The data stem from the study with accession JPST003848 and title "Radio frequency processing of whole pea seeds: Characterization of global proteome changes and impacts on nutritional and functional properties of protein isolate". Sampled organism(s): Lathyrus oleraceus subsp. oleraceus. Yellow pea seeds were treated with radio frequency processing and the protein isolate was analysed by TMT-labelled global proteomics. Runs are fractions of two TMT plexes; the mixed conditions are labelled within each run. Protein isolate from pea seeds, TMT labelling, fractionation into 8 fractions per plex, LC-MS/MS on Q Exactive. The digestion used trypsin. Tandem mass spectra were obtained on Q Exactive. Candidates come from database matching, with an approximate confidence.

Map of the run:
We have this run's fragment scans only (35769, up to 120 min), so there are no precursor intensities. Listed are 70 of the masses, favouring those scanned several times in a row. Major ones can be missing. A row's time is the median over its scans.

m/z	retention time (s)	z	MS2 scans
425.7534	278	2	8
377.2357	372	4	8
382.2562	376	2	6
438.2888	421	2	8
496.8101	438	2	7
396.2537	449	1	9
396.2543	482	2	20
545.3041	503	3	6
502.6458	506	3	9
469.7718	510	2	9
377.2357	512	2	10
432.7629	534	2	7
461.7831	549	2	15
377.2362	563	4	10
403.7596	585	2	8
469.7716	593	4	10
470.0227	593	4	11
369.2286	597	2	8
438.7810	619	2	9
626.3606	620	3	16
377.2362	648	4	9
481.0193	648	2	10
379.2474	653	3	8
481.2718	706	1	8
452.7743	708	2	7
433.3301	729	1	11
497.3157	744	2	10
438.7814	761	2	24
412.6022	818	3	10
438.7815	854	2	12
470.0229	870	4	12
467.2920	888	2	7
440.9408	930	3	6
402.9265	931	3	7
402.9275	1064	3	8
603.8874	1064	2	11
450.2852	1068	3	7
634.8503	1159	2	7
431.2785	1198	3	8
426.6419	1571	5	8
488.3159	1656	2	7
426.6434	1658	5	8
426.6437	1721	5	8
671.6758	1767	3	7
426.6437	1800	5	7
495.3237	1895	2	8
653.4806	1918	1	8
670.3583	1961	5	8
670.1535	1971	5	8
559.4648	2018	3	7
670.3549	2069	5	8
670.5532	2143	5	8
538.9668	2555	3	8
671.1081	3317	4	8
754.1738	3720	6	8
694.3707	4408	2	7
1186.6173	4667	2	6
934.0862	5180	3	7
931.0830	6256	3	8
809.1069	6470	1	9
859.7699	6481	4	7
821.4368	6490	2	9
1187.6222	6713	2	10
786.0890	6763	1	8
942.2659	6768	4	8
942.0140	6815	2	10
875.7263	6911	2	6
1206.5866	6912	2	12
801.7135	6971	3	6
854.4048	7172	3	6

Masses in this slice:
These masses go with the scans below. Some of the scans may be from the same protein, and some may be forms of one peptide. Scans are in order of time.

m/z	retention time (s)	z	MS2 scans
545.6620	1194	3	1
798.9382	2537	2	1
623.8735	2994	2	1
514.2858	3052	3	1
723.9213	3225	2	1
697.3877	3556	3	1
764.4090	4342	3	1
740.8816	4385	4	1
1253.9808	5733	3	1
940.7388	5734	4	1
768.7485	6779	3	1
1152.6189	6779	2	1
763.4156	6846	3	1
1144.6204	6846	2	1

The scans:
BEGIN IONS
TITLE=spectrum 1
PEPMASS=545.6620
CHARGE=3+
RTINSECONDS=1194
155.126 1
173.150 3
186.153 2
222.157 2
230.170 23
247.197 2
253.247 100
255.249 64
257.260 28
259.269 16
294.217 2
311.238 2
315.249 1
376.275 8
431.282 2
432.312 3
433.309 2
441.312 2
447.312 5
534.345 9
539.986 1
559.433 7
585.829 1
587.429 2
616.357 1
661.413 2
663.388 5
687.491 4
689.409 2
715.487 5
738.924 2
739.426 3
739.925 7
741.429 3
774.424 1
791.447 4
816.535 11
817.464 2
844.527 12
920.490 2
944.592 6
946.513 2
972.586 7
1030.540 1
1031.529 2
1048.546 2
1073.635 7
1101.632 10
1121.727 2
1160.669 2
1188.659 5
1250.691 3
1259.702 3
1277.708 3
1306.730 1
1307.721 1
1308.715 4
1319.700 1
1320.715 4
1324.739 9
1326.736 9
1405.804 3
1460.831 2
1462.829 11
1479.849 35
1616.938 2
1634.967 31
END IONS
Best hit: (tmt)-K(tmt)QEQESAK(tmt)
Confidence: 0.99
Labelled peaks: tag ion 230.170 | b1++ 294.217 | y1 376.275 | y2 447.312 | y3 534.345 | p-NH3+++ 539.986 | a1 559.433 | b6-H2O++ 585.829 | b1 587.429 | y4 663.388 | a2 687.491 | b2 715.487 | y5-NH3 774.424 | y5 791.447 | a3 816.535 | b3 844.527 | y6 920.490 | a4 944.592 | b4 972.586 | y7-H2O 1030.540 | y7-NH3 1031.529 | y7 1048.546 | a5 1073.635 | b5 1101.632 | a6 1160.669 | b6 1188.659 | b7 1259.702 | p 1634.967

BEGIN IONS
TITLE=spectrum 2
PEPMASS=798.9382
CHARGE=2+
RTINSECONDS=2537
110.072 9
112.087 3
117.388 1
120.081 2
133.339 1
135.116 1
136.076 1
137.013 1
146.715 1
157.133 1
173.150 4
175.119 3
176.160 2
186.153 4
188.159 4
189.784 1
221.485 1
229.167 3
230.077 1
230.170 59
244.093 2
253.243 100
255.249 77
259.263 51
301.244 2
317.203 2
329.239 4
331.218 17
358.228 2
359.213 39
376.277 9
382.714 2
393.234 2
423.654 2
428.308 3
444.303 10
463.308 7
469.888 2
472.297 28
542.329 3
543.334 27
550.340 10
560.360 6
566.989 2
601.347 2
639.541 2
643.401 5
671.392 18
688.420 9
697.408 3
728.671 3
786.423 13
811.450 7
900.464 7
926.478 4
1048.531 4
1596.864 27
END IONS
Best hit: (tmt)-ELAQDNFSSK(tmt)
Confidence: 0.99
Labelled peaks: imm(F) 120.081 | tag ion 230.170 | a1 331.218 | b1 359.213 | y1 376.277 | a2 444.303 | y2 463.308 | b2 472.297 | b3 543.334 | y3 550.340 | a4 643.401 | b4 671.392 | y4 697.408 | b5 786.423 | y5 811.450 | b6 900.464 | y6 926.478 | p 1596.864

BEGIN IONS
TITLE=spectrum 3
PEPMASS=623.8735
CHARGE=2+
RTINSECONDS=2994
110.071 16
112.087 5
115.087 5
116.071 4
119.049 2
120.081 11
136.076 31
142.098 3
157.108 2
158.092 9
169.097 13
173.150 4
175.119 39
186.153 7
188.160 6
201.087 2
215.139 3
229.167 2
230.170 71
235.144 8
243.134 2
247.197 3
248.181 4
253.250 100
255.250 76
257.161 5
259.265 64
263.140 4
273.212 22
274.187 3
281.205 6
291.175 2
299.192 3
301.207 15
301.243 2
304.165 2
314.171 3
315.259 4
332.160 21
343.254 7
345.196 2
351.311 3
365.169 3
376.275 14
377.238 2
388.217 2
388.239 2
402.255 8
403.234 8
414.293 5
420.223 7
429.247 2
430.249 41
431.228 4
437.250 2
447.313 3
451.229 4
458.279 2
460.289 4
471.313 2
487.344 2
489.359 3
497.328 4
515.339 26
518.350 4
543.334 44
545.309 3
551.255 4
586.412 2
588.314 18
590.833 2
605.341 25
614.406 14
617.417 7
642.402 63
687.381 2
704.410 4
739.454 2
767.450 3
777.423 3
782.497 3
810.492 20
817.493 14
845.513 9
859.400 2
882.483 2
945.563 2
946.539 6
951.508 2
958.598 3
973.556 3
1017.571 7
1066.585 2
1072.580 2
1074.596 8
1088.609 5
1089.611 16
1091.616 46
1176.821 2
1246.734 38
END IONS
Best hit: (tmt)-AELVPAYVR
Confidence: 0.99
Labelled peaks: imm(R-NH3) 112.087 | imm(Y) 136.076 | y1-H2O 157.108 | y1-NH3 158.092 | y1 175.119 | tag ion 230.170 | y2-NH3 257.161 | a1 273.212 | y2 274.187 | b1 301.207 | internal PAY 332.160 | a2 402.255 | y3-NH3 420.223 | b2 430.249 | internal VPAY 431.228 | y3 437.250 | a3 515.339 | b3 543.334 | y5-NH3 588.314 | y5 605.341 | a4 614.406 | b4 642.402 | y6-NH3 687.381 | y6 704.410 | b5 739.454 | a6 782.497 | b6 810.492 | y7 817.493 | a7 945.563 | y8 946.539 | b7 973.556 | p 1246.734

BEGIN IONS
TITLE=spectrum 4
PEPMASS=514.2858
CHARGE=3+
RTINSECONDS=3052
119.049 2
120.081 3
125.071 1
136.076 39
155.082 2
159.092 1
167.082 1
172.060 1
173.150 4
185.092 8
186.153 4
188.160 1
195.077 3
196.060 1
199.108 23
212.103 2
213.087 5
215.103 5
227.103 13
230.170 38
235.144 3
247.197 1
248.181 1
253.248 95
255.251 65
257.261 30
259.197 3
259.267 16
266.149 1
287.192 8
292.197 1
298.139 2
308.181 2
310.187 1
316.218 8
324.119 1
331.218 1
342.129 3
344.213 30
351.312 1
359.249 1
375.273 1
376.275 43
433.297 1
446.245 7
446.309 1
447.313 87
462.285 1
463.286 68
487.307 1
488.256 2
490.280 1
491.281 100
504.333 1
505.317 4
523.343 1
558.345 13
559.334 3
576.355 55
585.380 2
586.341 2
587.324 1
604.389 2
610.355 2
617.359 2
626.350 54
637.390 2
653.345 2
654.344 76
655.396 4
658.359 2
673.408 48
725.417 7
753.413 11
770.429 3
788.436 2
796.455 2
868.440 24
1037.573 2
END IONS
Best hit: (tmt)-GGFYVDPEAK(tmt)
Confidence: 0.99
Labelled peaks: imm(F) 120.081 | imm(Y) 136.076 | internal DP-CO 185.092 | internal PE-CO 199.108 | internal DP 213.087 | internal VD 215.103 | internal PE 227.103 | tag ion 230.170 | a1 259.197 | b1 287.192 | internal PEA 298.139 | a2 316.218 | internal DPE-H2O 324.119 | internal DPE 342.129 | b2 344.213 | y1-NH3 359.249 | y1 376.275 | y2 447.313 | a3 463.286 | b3 491.281 | y3-H2O 558.345 | y3-NH3 559.334 | y3 576.355 | a4 626.350 | b4 654.344 | y4-H2O 655.396 | y4 673.408 | a5 725.417 | b5 753.413 | y5-H2O 770.429 | y5 788.436 | b6 868.440

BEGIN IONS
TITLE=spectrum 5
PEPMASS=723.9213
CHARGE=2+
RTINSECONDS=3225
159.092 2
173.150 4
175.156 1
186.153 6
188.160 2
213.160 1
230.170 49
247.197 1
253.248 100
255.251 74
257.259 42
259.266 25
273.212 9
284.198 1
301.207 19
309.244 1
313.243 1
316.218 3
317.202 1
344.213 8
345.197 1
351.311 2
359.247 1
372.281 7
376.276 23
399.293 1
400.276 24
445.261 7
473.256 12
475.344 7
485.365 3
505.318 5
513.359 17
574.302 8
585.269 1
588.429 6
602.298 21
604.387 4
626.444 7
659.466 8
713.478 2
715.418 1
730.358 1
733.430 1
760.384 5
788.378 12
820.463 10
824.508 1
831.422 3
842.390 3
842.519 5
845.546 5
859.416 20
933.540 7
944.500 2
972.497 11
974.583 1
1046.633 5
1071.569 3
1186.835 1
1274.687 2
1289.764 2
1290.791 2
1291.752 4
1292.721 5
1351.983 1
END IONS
Best hit: (tmt)-NEEWALVK(tmt)
Confidence: 0.99
Labelled peaks: imm(W) 159.092 | tag ion 230.170 | internal ALV 284.198 | a1 316.218 | b1 344.213 | y1-NH3 359.247 | y1 376.276 | a2 445.261 | b2 473.256 | y2 475.344 | a3 574.302 | b3-NH3 585.269 | y3 588.429 | b3 602.298 | y4 659.466 | a4 760.384 | b4 788.378 | a5 831.422 | b5-NH3 842.390 | y5 845.546 | b5 859.416 | a6 944.500 | b6 972.497 | y6 974.583 | b7 1071.569
Probably mixed in: (tmt)-AVIISEVEK(tmt), 2+, precursor 723.45. Ions: b2 400.276 | y2 505.318 | b3 513.359 | y3 604.387 | b4 626.444 | b5 713.478 | y4 733.430 | y5 820.463 | b6 842.519 | y6 933.540 | y7 1046.633

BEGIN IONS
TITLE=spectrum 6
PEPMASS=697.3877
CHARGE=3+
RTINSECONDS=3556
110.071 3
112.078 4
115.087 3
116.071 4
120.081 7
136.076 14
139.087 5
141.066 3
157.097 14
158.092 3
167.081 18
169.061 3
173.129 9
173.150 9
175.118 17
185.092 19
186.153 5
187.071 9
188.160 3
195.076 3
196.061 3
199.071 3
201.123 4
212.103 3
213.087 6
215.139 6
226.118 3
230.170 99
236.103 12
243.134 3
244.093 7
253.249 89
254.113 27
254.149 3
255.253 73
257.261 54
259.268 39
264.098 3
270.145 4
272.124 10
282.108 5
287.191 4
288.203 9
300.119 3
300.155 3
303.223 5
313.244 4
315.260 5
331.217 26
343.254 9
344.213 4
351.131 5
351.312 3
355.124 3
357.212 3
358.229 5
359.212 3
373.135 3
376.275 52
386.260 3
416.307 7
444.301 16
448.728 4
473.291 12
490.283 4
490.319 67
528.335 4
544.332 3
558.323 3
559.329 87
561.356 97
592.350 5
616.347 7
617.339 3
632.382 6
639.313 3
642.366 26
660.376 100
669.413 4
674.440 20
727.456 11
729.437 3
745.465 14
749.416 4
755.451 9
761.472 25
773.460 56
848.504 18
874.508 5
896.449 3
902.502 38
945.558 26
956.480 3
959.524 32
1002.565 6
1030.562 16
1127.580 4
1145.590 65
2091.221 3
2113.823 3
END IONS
Best hit: (tmt)-TIDTLEGADPSSLANK(tmt)
Confidence: 0.99
Labelled peaks: internal PS-CO 157.097 | internal PS-H2O 167.081 | internal EG-H2O 169.061 | internal SL-CO 173.129 | internal PS 185.092 | internal EG 187.071 | internal SL 201.123 | internal DP 213.087 | internal TL 215.139 | tag ion 230.170 | internal LE 243.134 | internal GAD 244.093 | internal PSS-H2O 254.113 | internal PSS 272.124 | internal DPS-H2O 282.108 | internal DPS 300.119 | internal LEG 300.155 | a1 303.223 | b1 331.217 | internal EGAD 373.135 | y1 376.275 | a2 416.307 | b2 444.301 | y2 490.319 | y3-NH3 544.332 | b3 559.329 | y3 561.356 | a4 632.382 | b4-H2O 642.366 | b4 660.376 | y4 674.440 | a5 745.465 | b5-H2O 755.451 | y5 761.472 | b5 773.460 | y6 848.504 | a6 874.508 | b6 902.502 | y7 945.558 | b7 959.524 | a8 1002.565 | b8 1030.562 | b9-H2O 1127.580 | b9 1145.590

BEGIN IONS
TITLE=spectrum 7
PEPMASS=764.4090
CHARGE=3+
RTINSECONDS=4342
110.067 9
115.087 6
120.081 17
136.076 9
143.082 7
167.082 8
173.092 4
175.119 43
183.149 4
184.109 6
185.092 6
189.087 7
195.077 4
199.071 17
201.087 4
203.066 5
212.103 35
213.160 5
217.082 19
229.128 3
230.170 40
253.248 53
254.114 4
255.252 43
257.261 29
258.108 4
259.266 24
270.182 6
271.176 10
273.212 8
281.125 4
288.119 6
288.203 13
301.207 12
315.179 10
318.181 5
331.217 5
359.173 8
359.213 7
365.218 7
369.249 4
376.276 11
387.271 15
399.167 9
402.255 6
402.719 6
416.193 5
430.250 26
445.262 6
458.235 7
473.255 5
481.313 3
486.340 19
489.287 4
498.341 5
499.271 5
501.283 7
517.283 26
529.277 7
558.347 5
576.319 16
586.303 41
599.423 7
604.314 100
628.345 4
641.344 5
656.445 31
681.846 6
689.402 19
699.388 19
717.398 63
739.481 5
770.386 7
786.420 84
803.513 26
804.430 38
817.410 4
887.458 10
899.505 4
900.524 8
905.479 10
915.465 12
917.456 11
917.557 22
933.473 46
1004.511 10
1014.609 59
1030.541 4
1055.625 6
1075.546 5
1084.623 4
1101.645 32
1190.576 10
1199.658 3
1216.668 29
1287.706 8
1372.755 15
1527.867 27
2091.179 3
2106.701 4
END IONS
Best hit: (tmt)-AESSLSEAADSPNFGLVVLR
Confidence: 0.99
Labelled peaks: internal AA-CO 115.087 | imm(F) 120.081 | internal AA 143.082 | internal SP-H2O 167.082 | internal EA-CO 173.092 | y1 175.119 | internal PN-CO 184.109 | internal SP 185.092 | internal ES-CO 189.087 | internal ES-H2O 199.071 | internal EA 201.087 | internal DS 203.066 | internal PN 212.103 | internal LV 213.160 | internal ES 217.082 | tag ion 230.170 | internal AAD 258.108 | internal GLV 270.182 | y2-NH3 271.176 | a1 273.212 | internal SEA 288.119 | y2 288.203 | b1 301.207 | internal FGL 318.181 | internal PNF 359.173 | internal GLVV 369.249 | y3 387.271 | internal PNFG 416.193 | b2 430.250 | y4 486.340 | a3 489.287 | b3-H2O 499.271 | b3 517.283 | internal PNFGL 529.277 | a4 576.319 | b4-H2O 586.303 | y5 599.423 | b4 604.314 | internal PNFGLV 628.345 | y6 656.445 | a5 689.402 | b5-H2O 699.388 | b5 717.398 | b6-H2O 786.420 | y7 803.513 | b6 804.430 | y8-NH3 900.524 | a7 905.479 | b7-H2O 915.465 | y8 917.557 | b7 933.473 | b8 1004.511 | y9 1014.609 | b9 1075.546 | y10-NH3 1084.623 | y10 1101.645 | b10 1190.576 | y11 1216.668 | y12 1287.706

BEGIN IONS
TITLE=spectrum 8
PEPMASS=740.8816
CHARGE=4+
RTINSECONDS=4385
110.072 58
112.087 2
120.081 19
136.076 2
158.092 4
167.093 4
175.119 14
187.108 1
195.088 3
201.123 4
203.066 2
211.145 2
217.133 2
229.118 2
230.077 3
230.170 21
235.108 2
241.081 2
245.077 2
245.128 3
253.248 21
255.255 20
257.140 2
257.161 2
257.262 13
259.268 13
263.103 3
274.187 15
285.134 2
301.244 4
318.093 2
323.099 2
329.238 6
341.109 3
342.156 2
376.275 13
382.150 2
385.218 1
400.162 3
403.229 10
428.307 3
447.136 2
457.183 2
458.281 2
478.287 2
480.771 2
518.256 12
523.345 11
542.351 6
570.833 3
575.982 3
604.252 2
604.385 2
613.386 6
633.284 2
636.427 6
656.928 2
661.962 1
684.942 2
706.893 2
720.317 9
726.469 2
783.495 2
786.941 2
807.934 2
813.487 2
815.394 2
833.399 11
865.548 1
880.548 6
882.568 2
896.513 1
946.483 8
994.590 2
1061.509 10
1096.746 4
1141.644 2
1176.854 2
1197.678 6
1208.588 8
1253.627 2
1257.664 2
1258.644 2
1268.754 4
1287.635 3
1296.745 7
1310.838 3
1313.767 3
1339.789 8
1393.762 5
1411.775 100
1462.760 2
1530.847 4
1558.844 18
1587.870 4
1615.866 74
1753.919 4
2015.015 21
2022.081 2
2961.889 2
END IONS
Best hit: (tmt)-VVNALREEGVDFGHFDILSDDEVR
Confidence: 0.99
Labelled peaks: imm(H) 110.072 | imm(R-NH3) 112.087 | imm(F) 120.081 | y1-NH3 158.092 | internal GH-CO 167.093 | y1 175.119 | internal GH 195.088 | internal LS 201.123 | internal SD 203.066 | internal DI 229.118 | tag ion 230.170 | internal DF-CO 235.108 | internal DE 245.077 | internal HF-CO 257.140 | y2-NH3 257.161 | internal DF 263.103 | y2 274.187 | internal HF 285.134 | a1 301.244 | internal SDD 318.093 | b1 329.238 | internal FGH 342.156 | y3-H2O 385.218 | internal HFD 400.162 | y3 403.229 | b2 428.307 | internal SDDE 447.136 | internal DFGH 457.183 | y4 518.256 | b3 542.351 | b8++ 570.833 | b4 613.386 | y5 633.284 | y6 720.317 | b5 726.469 | y7-H2O 815.394 | y7 833.399 | b6-NH3 865.548 | b6 882.568 | y8 946.483 | b7-NH3 994.590 | y9 1061.509 | b9 1197.678 | y10 1208.588 | a10 1268.754 | b10 1296.745 | b11-H2O 1393.762 | b11 1411.775 | a12 1530.847 | b12 1558.844 | a13 1587.870 | b13 1615.866 | b16 2015.015

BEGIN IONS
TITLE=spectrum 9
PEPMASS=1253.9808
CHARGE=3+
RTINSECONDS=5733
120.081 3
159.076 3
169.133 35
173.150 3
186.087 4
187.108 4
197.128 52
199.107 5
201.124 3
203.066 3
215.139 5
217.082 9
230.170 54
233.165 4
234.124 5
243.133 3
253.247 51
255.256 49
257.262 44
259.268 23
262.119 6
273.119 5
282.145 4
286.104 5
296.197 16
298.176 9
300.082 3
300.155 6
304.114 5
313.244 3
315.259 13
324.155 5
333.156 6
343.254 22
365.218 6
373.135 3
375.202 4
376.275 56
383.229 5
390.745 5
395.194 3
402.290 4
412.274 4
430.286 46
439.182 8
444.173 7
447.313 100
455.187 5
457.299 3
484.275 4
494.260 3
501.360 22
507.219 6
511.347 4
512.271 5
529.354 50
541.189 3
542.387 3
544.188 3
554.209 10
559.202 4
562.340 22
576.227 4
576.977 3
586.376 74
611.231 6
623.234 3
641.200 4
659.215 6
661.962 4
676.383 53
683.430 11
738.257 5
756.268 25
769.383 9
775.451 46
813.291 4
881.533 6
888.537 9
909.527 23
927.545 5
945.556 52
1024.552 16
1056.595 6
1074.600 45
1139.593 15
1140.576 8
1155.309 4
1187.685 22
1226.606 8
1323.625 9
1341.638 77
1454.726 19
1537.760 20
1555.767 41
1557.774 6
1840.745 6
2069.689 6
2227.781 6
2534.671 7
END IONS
Best hit: (tmt)-LSVGPPEDDSDITPVVSESSANFIEGLVNDAK(tmt)
Confidence: 0.99
Labelled peaks: imm(F) 120.081 | internal SA 159.076 | internal PV-CO 169.133 | internal AN 186.087 | internal SV 187.108 | internal PV 197.128 | internal TP 199.107 | internal DS 203.066 | internal IT 215.139 | internal SE 217.082 | tag ion 230.170 | internal NF-CO 234.124 | internal IE 243.133 | internal NF 262.119 | internal SAN 273.119 | internal IEG-H2O 282.145 | internal SES-H2O 286.104 | internal PVV 296.197 | internal TPV 298.176 | internal IEG 300.155 | internal SES 304.114 | a1 315.259 | internal PPE 324.155 | internal ANF 333.156 | b1 343.254 | internal NFI 375.202 | y1 376.275 | internal PVVS 383.229 | a2 402.290 | b2-H2O 412.274 | b2 430.286 | internal PPED 439.182 | y2 447.313 | a3 501.360 | b3-H2O 511.347 | internal PVVSE 512.271 | b3 529.354 | internal PEDDS 544.188 | internal PPEDD 554.209 | y3 562.340 | b4 586.376 | internal PEDDSD 659.215 | y4 676.383 | b5 683.430 | y5 775.451 | a7 881.533 | y6 888.537 | b7 909.527 | y7-H2O 927.545 | y7 945.556 | b8 1024.552 | y8-H2O 1056.595 | y8 1074.600 | y9 1187.685 | b10 1226.606 | b11-H2O 1323.625 | b11 1341.638 | b12 1454.726 | b13-H2O 1537.760 | b13 1555.767

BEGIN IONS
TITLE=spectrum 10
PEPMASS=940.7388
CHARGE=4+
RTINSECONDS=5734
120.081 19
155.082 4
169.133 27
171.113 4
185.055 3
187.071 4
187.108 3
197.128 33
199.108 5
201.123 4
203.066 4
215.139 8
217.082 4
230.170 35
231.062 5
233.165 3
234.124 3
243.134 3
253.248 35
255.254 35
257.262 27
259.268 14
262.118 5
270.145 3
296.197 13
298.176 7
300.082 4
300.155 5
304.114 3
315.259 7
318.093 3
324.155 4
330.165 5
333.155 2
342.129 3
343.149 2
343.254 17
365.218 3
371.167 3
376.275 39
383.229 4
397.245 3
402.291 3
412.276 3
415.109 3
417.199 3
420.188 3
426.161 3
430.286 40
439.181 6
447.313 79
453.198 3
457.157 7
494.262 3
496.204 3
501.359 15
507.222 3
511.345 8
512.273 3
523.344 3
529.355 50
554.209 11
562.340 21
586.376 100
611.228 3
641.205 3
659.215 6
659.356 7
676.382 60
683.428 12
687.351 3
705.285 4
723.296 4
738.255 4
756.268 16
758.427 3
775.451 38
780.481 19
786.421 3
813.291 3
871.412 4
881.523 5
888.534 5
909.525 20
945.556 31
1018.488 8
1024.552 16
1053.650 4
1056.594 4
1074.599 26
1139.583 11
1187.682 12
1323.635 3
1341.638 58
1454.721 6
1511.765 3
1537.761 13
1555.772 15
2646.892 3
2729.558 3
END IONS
The same neutral mass as scan 9, at another charge and at about the same time. Shared peaks include that scan's y2, y3, y4, y5, y6, y7, y8 and y9.
Best hit: (tmt)-LSVGPPEDDSDITPVVSESSANFIEGLVNDAK(tmt)
Confidence: 0.99
Labelled peaks: imm(F) 120.081 | internal GP 155.082 | internal PV-CO 169.133 | internal GL 171.113 | internal DS-H2O 185.055 | internal EG 187.071 | internal SV 187.108 | internal PV 197.128 | internal TP 199.108 | internal DS 203.066 | internal IT 215.139 | internal SE 217.082 | tag ion 230.170 | internal DD 231.062 | internal NF-CO 234.124 | internal IE 243.134 | internal NF 262.118 | internal PVV 296.197 | internal TPV 298.176 | internal DDS-H2O 300.082 | internal IEG 300.155 | internal SES 304.114 | a1 315.259 | internal DDS 318.093 | internal PPE 324.155 | internal DIT 330.165 | internal ANF 333.155 | internal PED 342.129 | b1 343.254 | y1 376.275 | internal PVVS 383.229 | internal TPVV 397.245 | a2 402.291 | b2-H2O 412.276 | internal SDIT 417.199 | internal SANF 420.188 | b2 430.286 | internal PPED 439.181 | y2 447.313 | internal PEDD 457.157 | a3 501.359 | b3-H2O 511.345 | internal PVVSE 512.273 | b3 529.355 | internal PPEDD 554.209 | y3 562.340 | b4 586.376 | internal PEDDSD 659.215 | y4-NH3 659.356 | y4 676.382 | b5 683.428 | y5-NH3 758.427 | y5 775.451 | b6 780.481 | y6 888.534 | b7 909.525 | y7 945.556 | b8 1024.552 | y8-H2O 1056.594 | y8 1074.599 | b9 1139.583 | y9 1187.682 | b11-H2O 1323.635 | b11 1341.638 | b12 1454.721 | b13-H2O 1537.761 | b13 1555.772

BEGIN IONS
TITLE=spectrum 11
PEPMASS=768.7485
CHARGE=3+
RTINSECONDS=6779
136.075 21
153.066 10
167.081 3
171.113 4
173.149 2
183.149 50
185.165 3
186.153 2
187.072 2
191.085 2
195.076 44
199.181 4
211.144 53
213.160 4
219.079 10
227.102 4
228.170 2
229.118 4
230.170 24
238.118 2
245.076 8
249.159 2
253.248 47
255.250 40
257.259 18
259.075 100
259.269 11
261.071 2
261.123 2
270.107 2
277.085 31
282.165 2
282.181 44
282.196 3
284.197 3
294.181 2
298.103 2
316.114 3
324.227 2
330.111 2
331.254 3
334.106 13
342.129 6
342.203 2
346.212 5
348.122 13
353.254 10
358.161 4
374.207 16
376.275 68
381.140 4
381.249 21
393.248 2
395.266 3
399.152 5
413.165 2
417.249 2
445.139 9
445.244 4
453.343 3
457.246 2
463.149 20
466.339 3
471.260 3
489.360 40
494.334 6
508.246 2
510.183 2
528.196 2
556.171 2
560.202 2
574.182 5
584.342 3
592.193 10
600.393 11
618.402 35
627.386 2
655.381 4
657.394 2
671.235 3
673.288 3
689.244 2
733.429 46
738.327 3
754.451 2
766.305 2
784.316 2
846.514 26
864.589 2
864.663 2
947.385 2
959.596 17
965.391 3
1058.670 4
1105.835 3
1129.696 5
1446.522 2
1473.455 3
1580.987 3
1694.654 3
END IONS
Best hit: (ac)-SM(ox)ADEPLYPIAVLIDELK(tmt)
Confidence: 0.99
Labelled peaks: imm(Y) 136.075 | internal AV 171.113 | internal PL-CO 183.149 | internal VL-CO 185.165 | internal AD 187.072 | internal M(ox)A-CO 191.085 | internal PL 211.144 | internal VL 213.160 | internal M(ox)A 219.079 | internal EP 227.102 | internal ID 229.118 | tag ion 230.170 | internal DE 245.076 | b2-H2O 259.075 | internal YP 261.123 | b2 277.085 | internal PIA 282.181 | internal IAV 284.197 | internal ADE-H2O 298.103 | internal ADE 316.114 | b3-H2O 330.111 | internal M(ox)AD 334.106 | internal DEP 342.129 | internal LID 342.203 | b3 348.122 | internal IDE 358.161 | internal PLY 374.207 | y1 376.275 | internal PIAV 381.249 | b4-CH4SO 399.152 | internal ADEP 413.165 | b4-H2O 445.139 | internal YPIA 445.244 | b4 463.149 | internal PLYP 471.260 | y2 489.360 | internal PIAVL 494.334 | b5-CH4SO 528.196 | b5-H2O 574.182 | internal PLYPI 584.342 | b5 592.193 | y3-H2O 600.393 | y3 618.402 | internal PLYPIA 655.381 | b6-H2O 671.235 | b6 689.244 | y4 733.429 | b7-CH4SO 738.327 | b7-H2O 784.316 | y5 846.514 | b8-H2O 947.385 | y6 959.596 | b8 965.391 | y7 1058.670 | y8 1129.696

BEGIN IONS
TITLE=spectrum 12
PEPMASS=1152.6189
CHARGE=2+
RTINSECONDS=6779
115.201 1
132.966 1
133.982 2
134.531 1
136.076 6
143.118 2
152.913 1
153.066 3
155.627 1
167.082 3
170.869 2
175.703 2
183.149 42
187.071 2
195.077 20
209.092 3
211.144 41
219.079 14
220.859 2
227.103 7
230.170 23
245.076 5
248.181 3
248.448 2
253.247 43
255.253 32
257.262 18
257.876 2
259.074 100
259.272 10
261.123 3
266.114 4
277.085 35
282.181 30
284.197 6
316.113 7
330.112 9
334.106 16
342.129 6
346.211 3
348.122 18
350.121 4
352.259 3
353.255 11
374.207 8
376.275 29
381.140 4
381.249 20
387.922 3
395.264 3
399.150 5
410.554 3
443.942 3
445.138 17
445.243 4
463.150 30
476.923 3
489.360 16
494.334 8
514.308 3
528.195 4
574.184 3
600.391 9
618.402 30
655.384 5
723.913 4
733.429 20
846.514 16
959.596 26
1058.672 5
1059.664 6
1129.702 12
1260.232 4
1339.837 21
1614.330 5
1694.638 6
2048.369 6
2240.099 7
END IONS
The same neutral mass as scan 11, in a different charge state and at about the same time. Shared peaks include scan 11's y1, y2, y3, y4, y5, y6, y7 and y8.
Best hit: (ac)-SM(ox)ADEPLYPIAVLIDELK(tmt)
Confidence: 0.99
Labelled peaks: imm(Y) 136.076 | internal PL-CO 183.149 | internal AD 187.071 | internal EP-H2O 209.092 | internal PL 211.144 | internal M(ox)A 219.079 | internal EP 227.103 | tag ion 230.170 | internal DE 245.076 | b2-H2O 259.074 | internal YP 261.123 | b2 277.085 | internal PIA 282.181 | internal IAV 284.197 | internal ADE 316.113 | b3-H2O 330.112 | internal M(ox)AD 334.106 | internal DEP 342.129 | b3 348.122 | internal PLY 374.207 | y1 376.275 | internal PIAV 381.249 | b4-CH4SO 399.150 | b4-H2O 445.138 | internal YPIA 445.243 | b4 463.150 | y2 489.360 | internal PIAVL 494.334 | b5-CH4SO 528.195 | b5-H2O 574.184 | y3-H2O 600.391 | y3 618.402 | internal PLYPIA 655.384 | y4 733.429 | y5 846.514 | y6 959.596 | y7 1058.672 | y8 1129.702 | y10 1339.837

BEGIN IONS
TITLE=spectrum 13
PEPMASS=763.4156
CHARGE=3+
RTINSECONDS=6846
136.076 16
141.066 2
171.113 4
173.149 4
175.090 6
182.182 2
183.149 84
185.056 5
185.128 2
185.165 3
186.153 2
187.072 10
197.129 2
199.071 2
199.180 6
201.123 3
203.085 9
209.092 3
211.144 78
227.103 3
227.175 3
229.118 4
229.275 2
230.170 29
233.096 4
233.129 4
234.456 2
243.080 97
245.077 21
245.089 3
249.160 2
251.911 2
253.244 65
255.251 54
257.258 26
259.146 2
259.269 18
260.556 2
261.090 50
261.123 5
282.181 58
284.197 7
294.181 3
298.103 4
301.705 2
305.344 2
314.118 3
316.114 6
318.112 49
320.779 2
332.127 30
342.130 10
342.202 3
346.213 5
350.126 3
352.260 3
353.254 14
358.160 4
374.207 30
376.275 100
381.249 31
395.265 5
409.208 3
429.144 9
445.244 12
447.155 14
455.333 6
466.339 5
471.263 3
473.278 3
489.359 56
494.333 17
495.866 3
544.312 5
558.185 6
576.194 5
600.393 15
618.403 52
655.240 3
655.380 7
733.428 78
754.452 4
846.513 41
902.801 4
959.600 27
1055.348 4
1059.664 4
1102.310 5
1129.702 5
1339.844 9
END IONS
Relative to scan 12, the neutral mass is about 16.00 Da lighter. Recurring here: scan 12's y1, y2, y3, y4, y5, y6, y8 and y10. Moved by the same mass: that scan's b2 to 261.090, b3 to 332.127, b4 to 447.155.
Best hit: (ac)-SMADEPLYPIAVLIDELK(tmt)
Confidence: 0.99
Labelled peaks: imm(Y) 136.076 | internal AV 171.113 | internal MA-CO 175.090 | internal PL-CO 183.149 | internal IA 185.128 | internal AD 187.072 | internal LI-CO 199.180 | internal ID-CO 201.123 | internal MA 203.085 | internal EP-H2O 209.092 | internal PL 211.144 | internal EP 227.103 | internal LI 227.175 | internal ID 229.118 | tag ion 230.170 | a2 233.096 | internal YP-CO 233.129 | b2-H2O 243.080 | internal DE 245.077 | b2 261.090 | internal YP 261.123 | internal PIA 282.181 | internal IAV 284.197 | internal ADE-H2O 298.103 | b3-H2O 314.118 | internal ADE 316.114 | internal MAD 318.112 | b3 332.127 | internal DEP 342.130 | internal LID 342.202 | internal IDE 358.160 | internal PLY 374.207 | y1 376.275 | internal PIAV 381.249 | b4-H2O 429.144 | internal YPIA 445.244 | b4 447.155 | internal PLYP 471.263 | y2 489.359 | internal PIAVL 494.333 | b5-H2O 558.185 | b5 576.194 | y3-H2O 600.393 | y3 618.403 | b6-H2O 655.240 | internal PLYPIA 655.380 | y4 733.428 | y5 846.513 | y6 959.600 | y8 1129.702 | y10 1339.844

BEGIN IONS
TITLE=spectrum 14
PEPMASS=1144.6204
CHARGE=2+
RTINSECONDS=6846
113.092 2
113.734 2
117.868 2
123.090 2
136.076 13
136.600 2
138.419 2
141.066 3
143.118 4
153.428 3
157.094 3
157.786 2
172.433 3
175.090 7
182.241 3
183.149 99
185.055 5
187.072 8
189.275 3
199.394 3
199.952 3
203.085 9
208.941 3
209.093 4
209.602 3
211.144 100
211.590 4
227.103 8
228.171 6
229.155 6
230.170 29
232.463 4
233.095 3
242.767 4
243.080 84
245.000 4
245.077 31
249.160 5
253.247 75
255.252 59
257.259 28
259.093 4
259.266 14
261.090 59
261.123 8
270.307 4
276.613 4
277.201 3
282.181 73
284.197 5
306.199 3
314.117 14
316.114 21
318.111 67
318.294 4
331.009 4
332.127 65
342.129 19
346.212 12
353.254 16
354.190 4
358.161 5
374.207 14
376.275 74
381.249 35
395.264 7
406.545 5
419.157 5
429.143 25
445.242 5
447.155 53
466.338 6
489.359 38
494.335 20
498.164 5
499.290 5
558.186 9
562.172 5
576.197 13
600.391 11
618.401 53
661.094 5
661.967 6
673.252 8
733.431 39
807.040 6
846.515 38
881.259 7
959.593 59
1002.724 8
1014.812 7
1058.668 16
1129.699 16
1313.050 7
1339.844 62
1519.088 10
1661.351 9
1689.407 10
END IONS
Same neutral mass as scan 13, in a different charge state and at about the same time. The peaks in common include scan 13's y1, y2, y3, y4, y5, y6, y8 and y10.
Best hit: (ac)-SMADEPLYPIAVLIDELK(tmt)
Confidence: 0.99
Labelled peaks: imm(Y) 136.076 | internal MA-CO 175.090 | internal PL-CO 183.149 | internal AD 187.072 | internal MA 203.085 | internal EP-H2O 209.093 | internal PL 211.144 | internal EP 227.103 | tag ion 230.170 | a2 233.095 | b2-H2O 243.080 | internal DE 245.077 | b2 261.090 | internal YP 261.123 | internal PIA 282.181 | internal IAV 284.197 | b3-H2O 314.117 | internal ADE 316.114 | internal MAD 318.111 | b3 332.127 | internal DEP 342.129 | internal IDE 358.161 | internal PLY 374.207 | y1 376.275 | internal PIAV 381.249 | a4 419.157 | b4-H2O 429.143 | internal YPIA 445.242 | b4 447.155 | y2 489.359 | internal PIAVL 494.335 | b5-H2O 558.186 | b5 576.197 | y3-H2O 600.391 | y3 618.401 | b6 673.252 | y4 733.431 | y5 846.515 | y6 959.593 | y7 1058.668 | y8 1129.699 | y10 1339.844

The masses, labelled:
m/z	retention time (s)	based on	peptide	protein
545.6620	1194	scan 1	(tmt)-K(tmt)QEQESAK(tmt)	60S ribosomal protein L7-4 (A0A9D5GYW1)
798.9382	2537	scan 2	(tmt)-ELAQDNFSSK(tmt)	Monothiol glutaredoxin-S17 (A0A9D4VMA8)
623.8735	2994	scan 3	(tmt)-AELVPAYVR	Phosphatase PP2A regulatory subunit A/Splicing factor 3B subunit 1-like HEAT repeat domain-containing protein (A0A9D4WGY5)
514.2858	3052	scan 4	(tmt)-GGFYVDPEAK(tmt)	60S ribosomal protein L7-4 (A0A9D5GYW1)
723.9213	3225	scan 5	(tmt)-NEEWALVK(tmt)	60S ribosomal protein L7-4 (A0A9D5GYW1)
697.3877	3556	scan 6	(tmt)-TIDTLEGADPSSLANK(tmt)	Monothiol glutaredoxin-S17 (A0A9D4VMA8)
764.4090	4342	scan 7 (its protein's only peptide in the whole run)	(tmt)-AESSLSEAADSPNFGLVVLR	Importin N-terminal domain-containing protein (A0A9D4XN97) (rests on one peptide)
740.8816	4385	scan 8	(tmt)-VVNALREEGVDFGHFDILSDDEVR	Monothiol glutaredoxin-S17 (A0A9D4VMA8)
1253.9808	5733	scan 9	(tmt)-LSVGPPEDDSDITPVVSESSANFIEGLVNDAK(tmt)	GAPN
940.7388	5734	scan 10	(tmt)-LSVGPPEDDSDITPVVSESSANFIEGLVNDAK(tmt)	GAPN
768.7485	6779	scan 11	(ac)-SM(ox)ADEPLYPIAVLIDELK(tmt)	Phosphatase PP2A regulatory subunit A/Splicing factor 3B subunit 1-like HEAT repeat domain-containing protein (A0A9D4WGY5)
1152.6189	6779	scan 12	(ac)-SM(ox)ADEPLYPIAVLIDELK(tmt)	Phosphatase PP2A regulatory subunit A/Splicing factor 3B subunit 1-like HEAT repeat domain-containing protein (A0A9D4WGY5)
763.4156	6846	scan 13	(ac)-SMADEPLYPIAVLIDELK(tmt)	Phosphatase PP2A regulatory subunit A/Splicing factor 3B subunit 1-like HEAT repeat domain-containing protein (A0A9D4WGY5)
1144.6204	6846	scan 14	(ac)-SMADEPLYPIAVLIDELK(tmt)	Phosphatase PP2A regulatory subunit A/Splicing factor 3B subunit 1-like HEAT repeat domain-containing protein (A0A9D4WGY5)

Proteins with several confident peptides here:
- Scans 1, 4 and 5: 3 peptides of 60S ribosomal protein L7-4 (KIW84_013959, A0A9D5GYW1). These scans cover residues 21-36 and 75-84 of its 244 residues.
- Scans 2, 6 and 8: 3 peptides of Monothiol glutaredoxin-S17 (KIW84_072936, A0A9D4VMA8). These scans cover residues 86-101, 134-143 and 424-447 of its 490 residues.
- Scans 3, 11, 12, 13 and 14: 2 peptides of Phosphatase PP2A regulatory subunit A/Splicing factor 3B subunit 1-like HEAT repeat domain-containing protein (KIW84_066139, A0A9D4WGY5). These scans cover residues 2-19 and 279-287 of its 587 residues.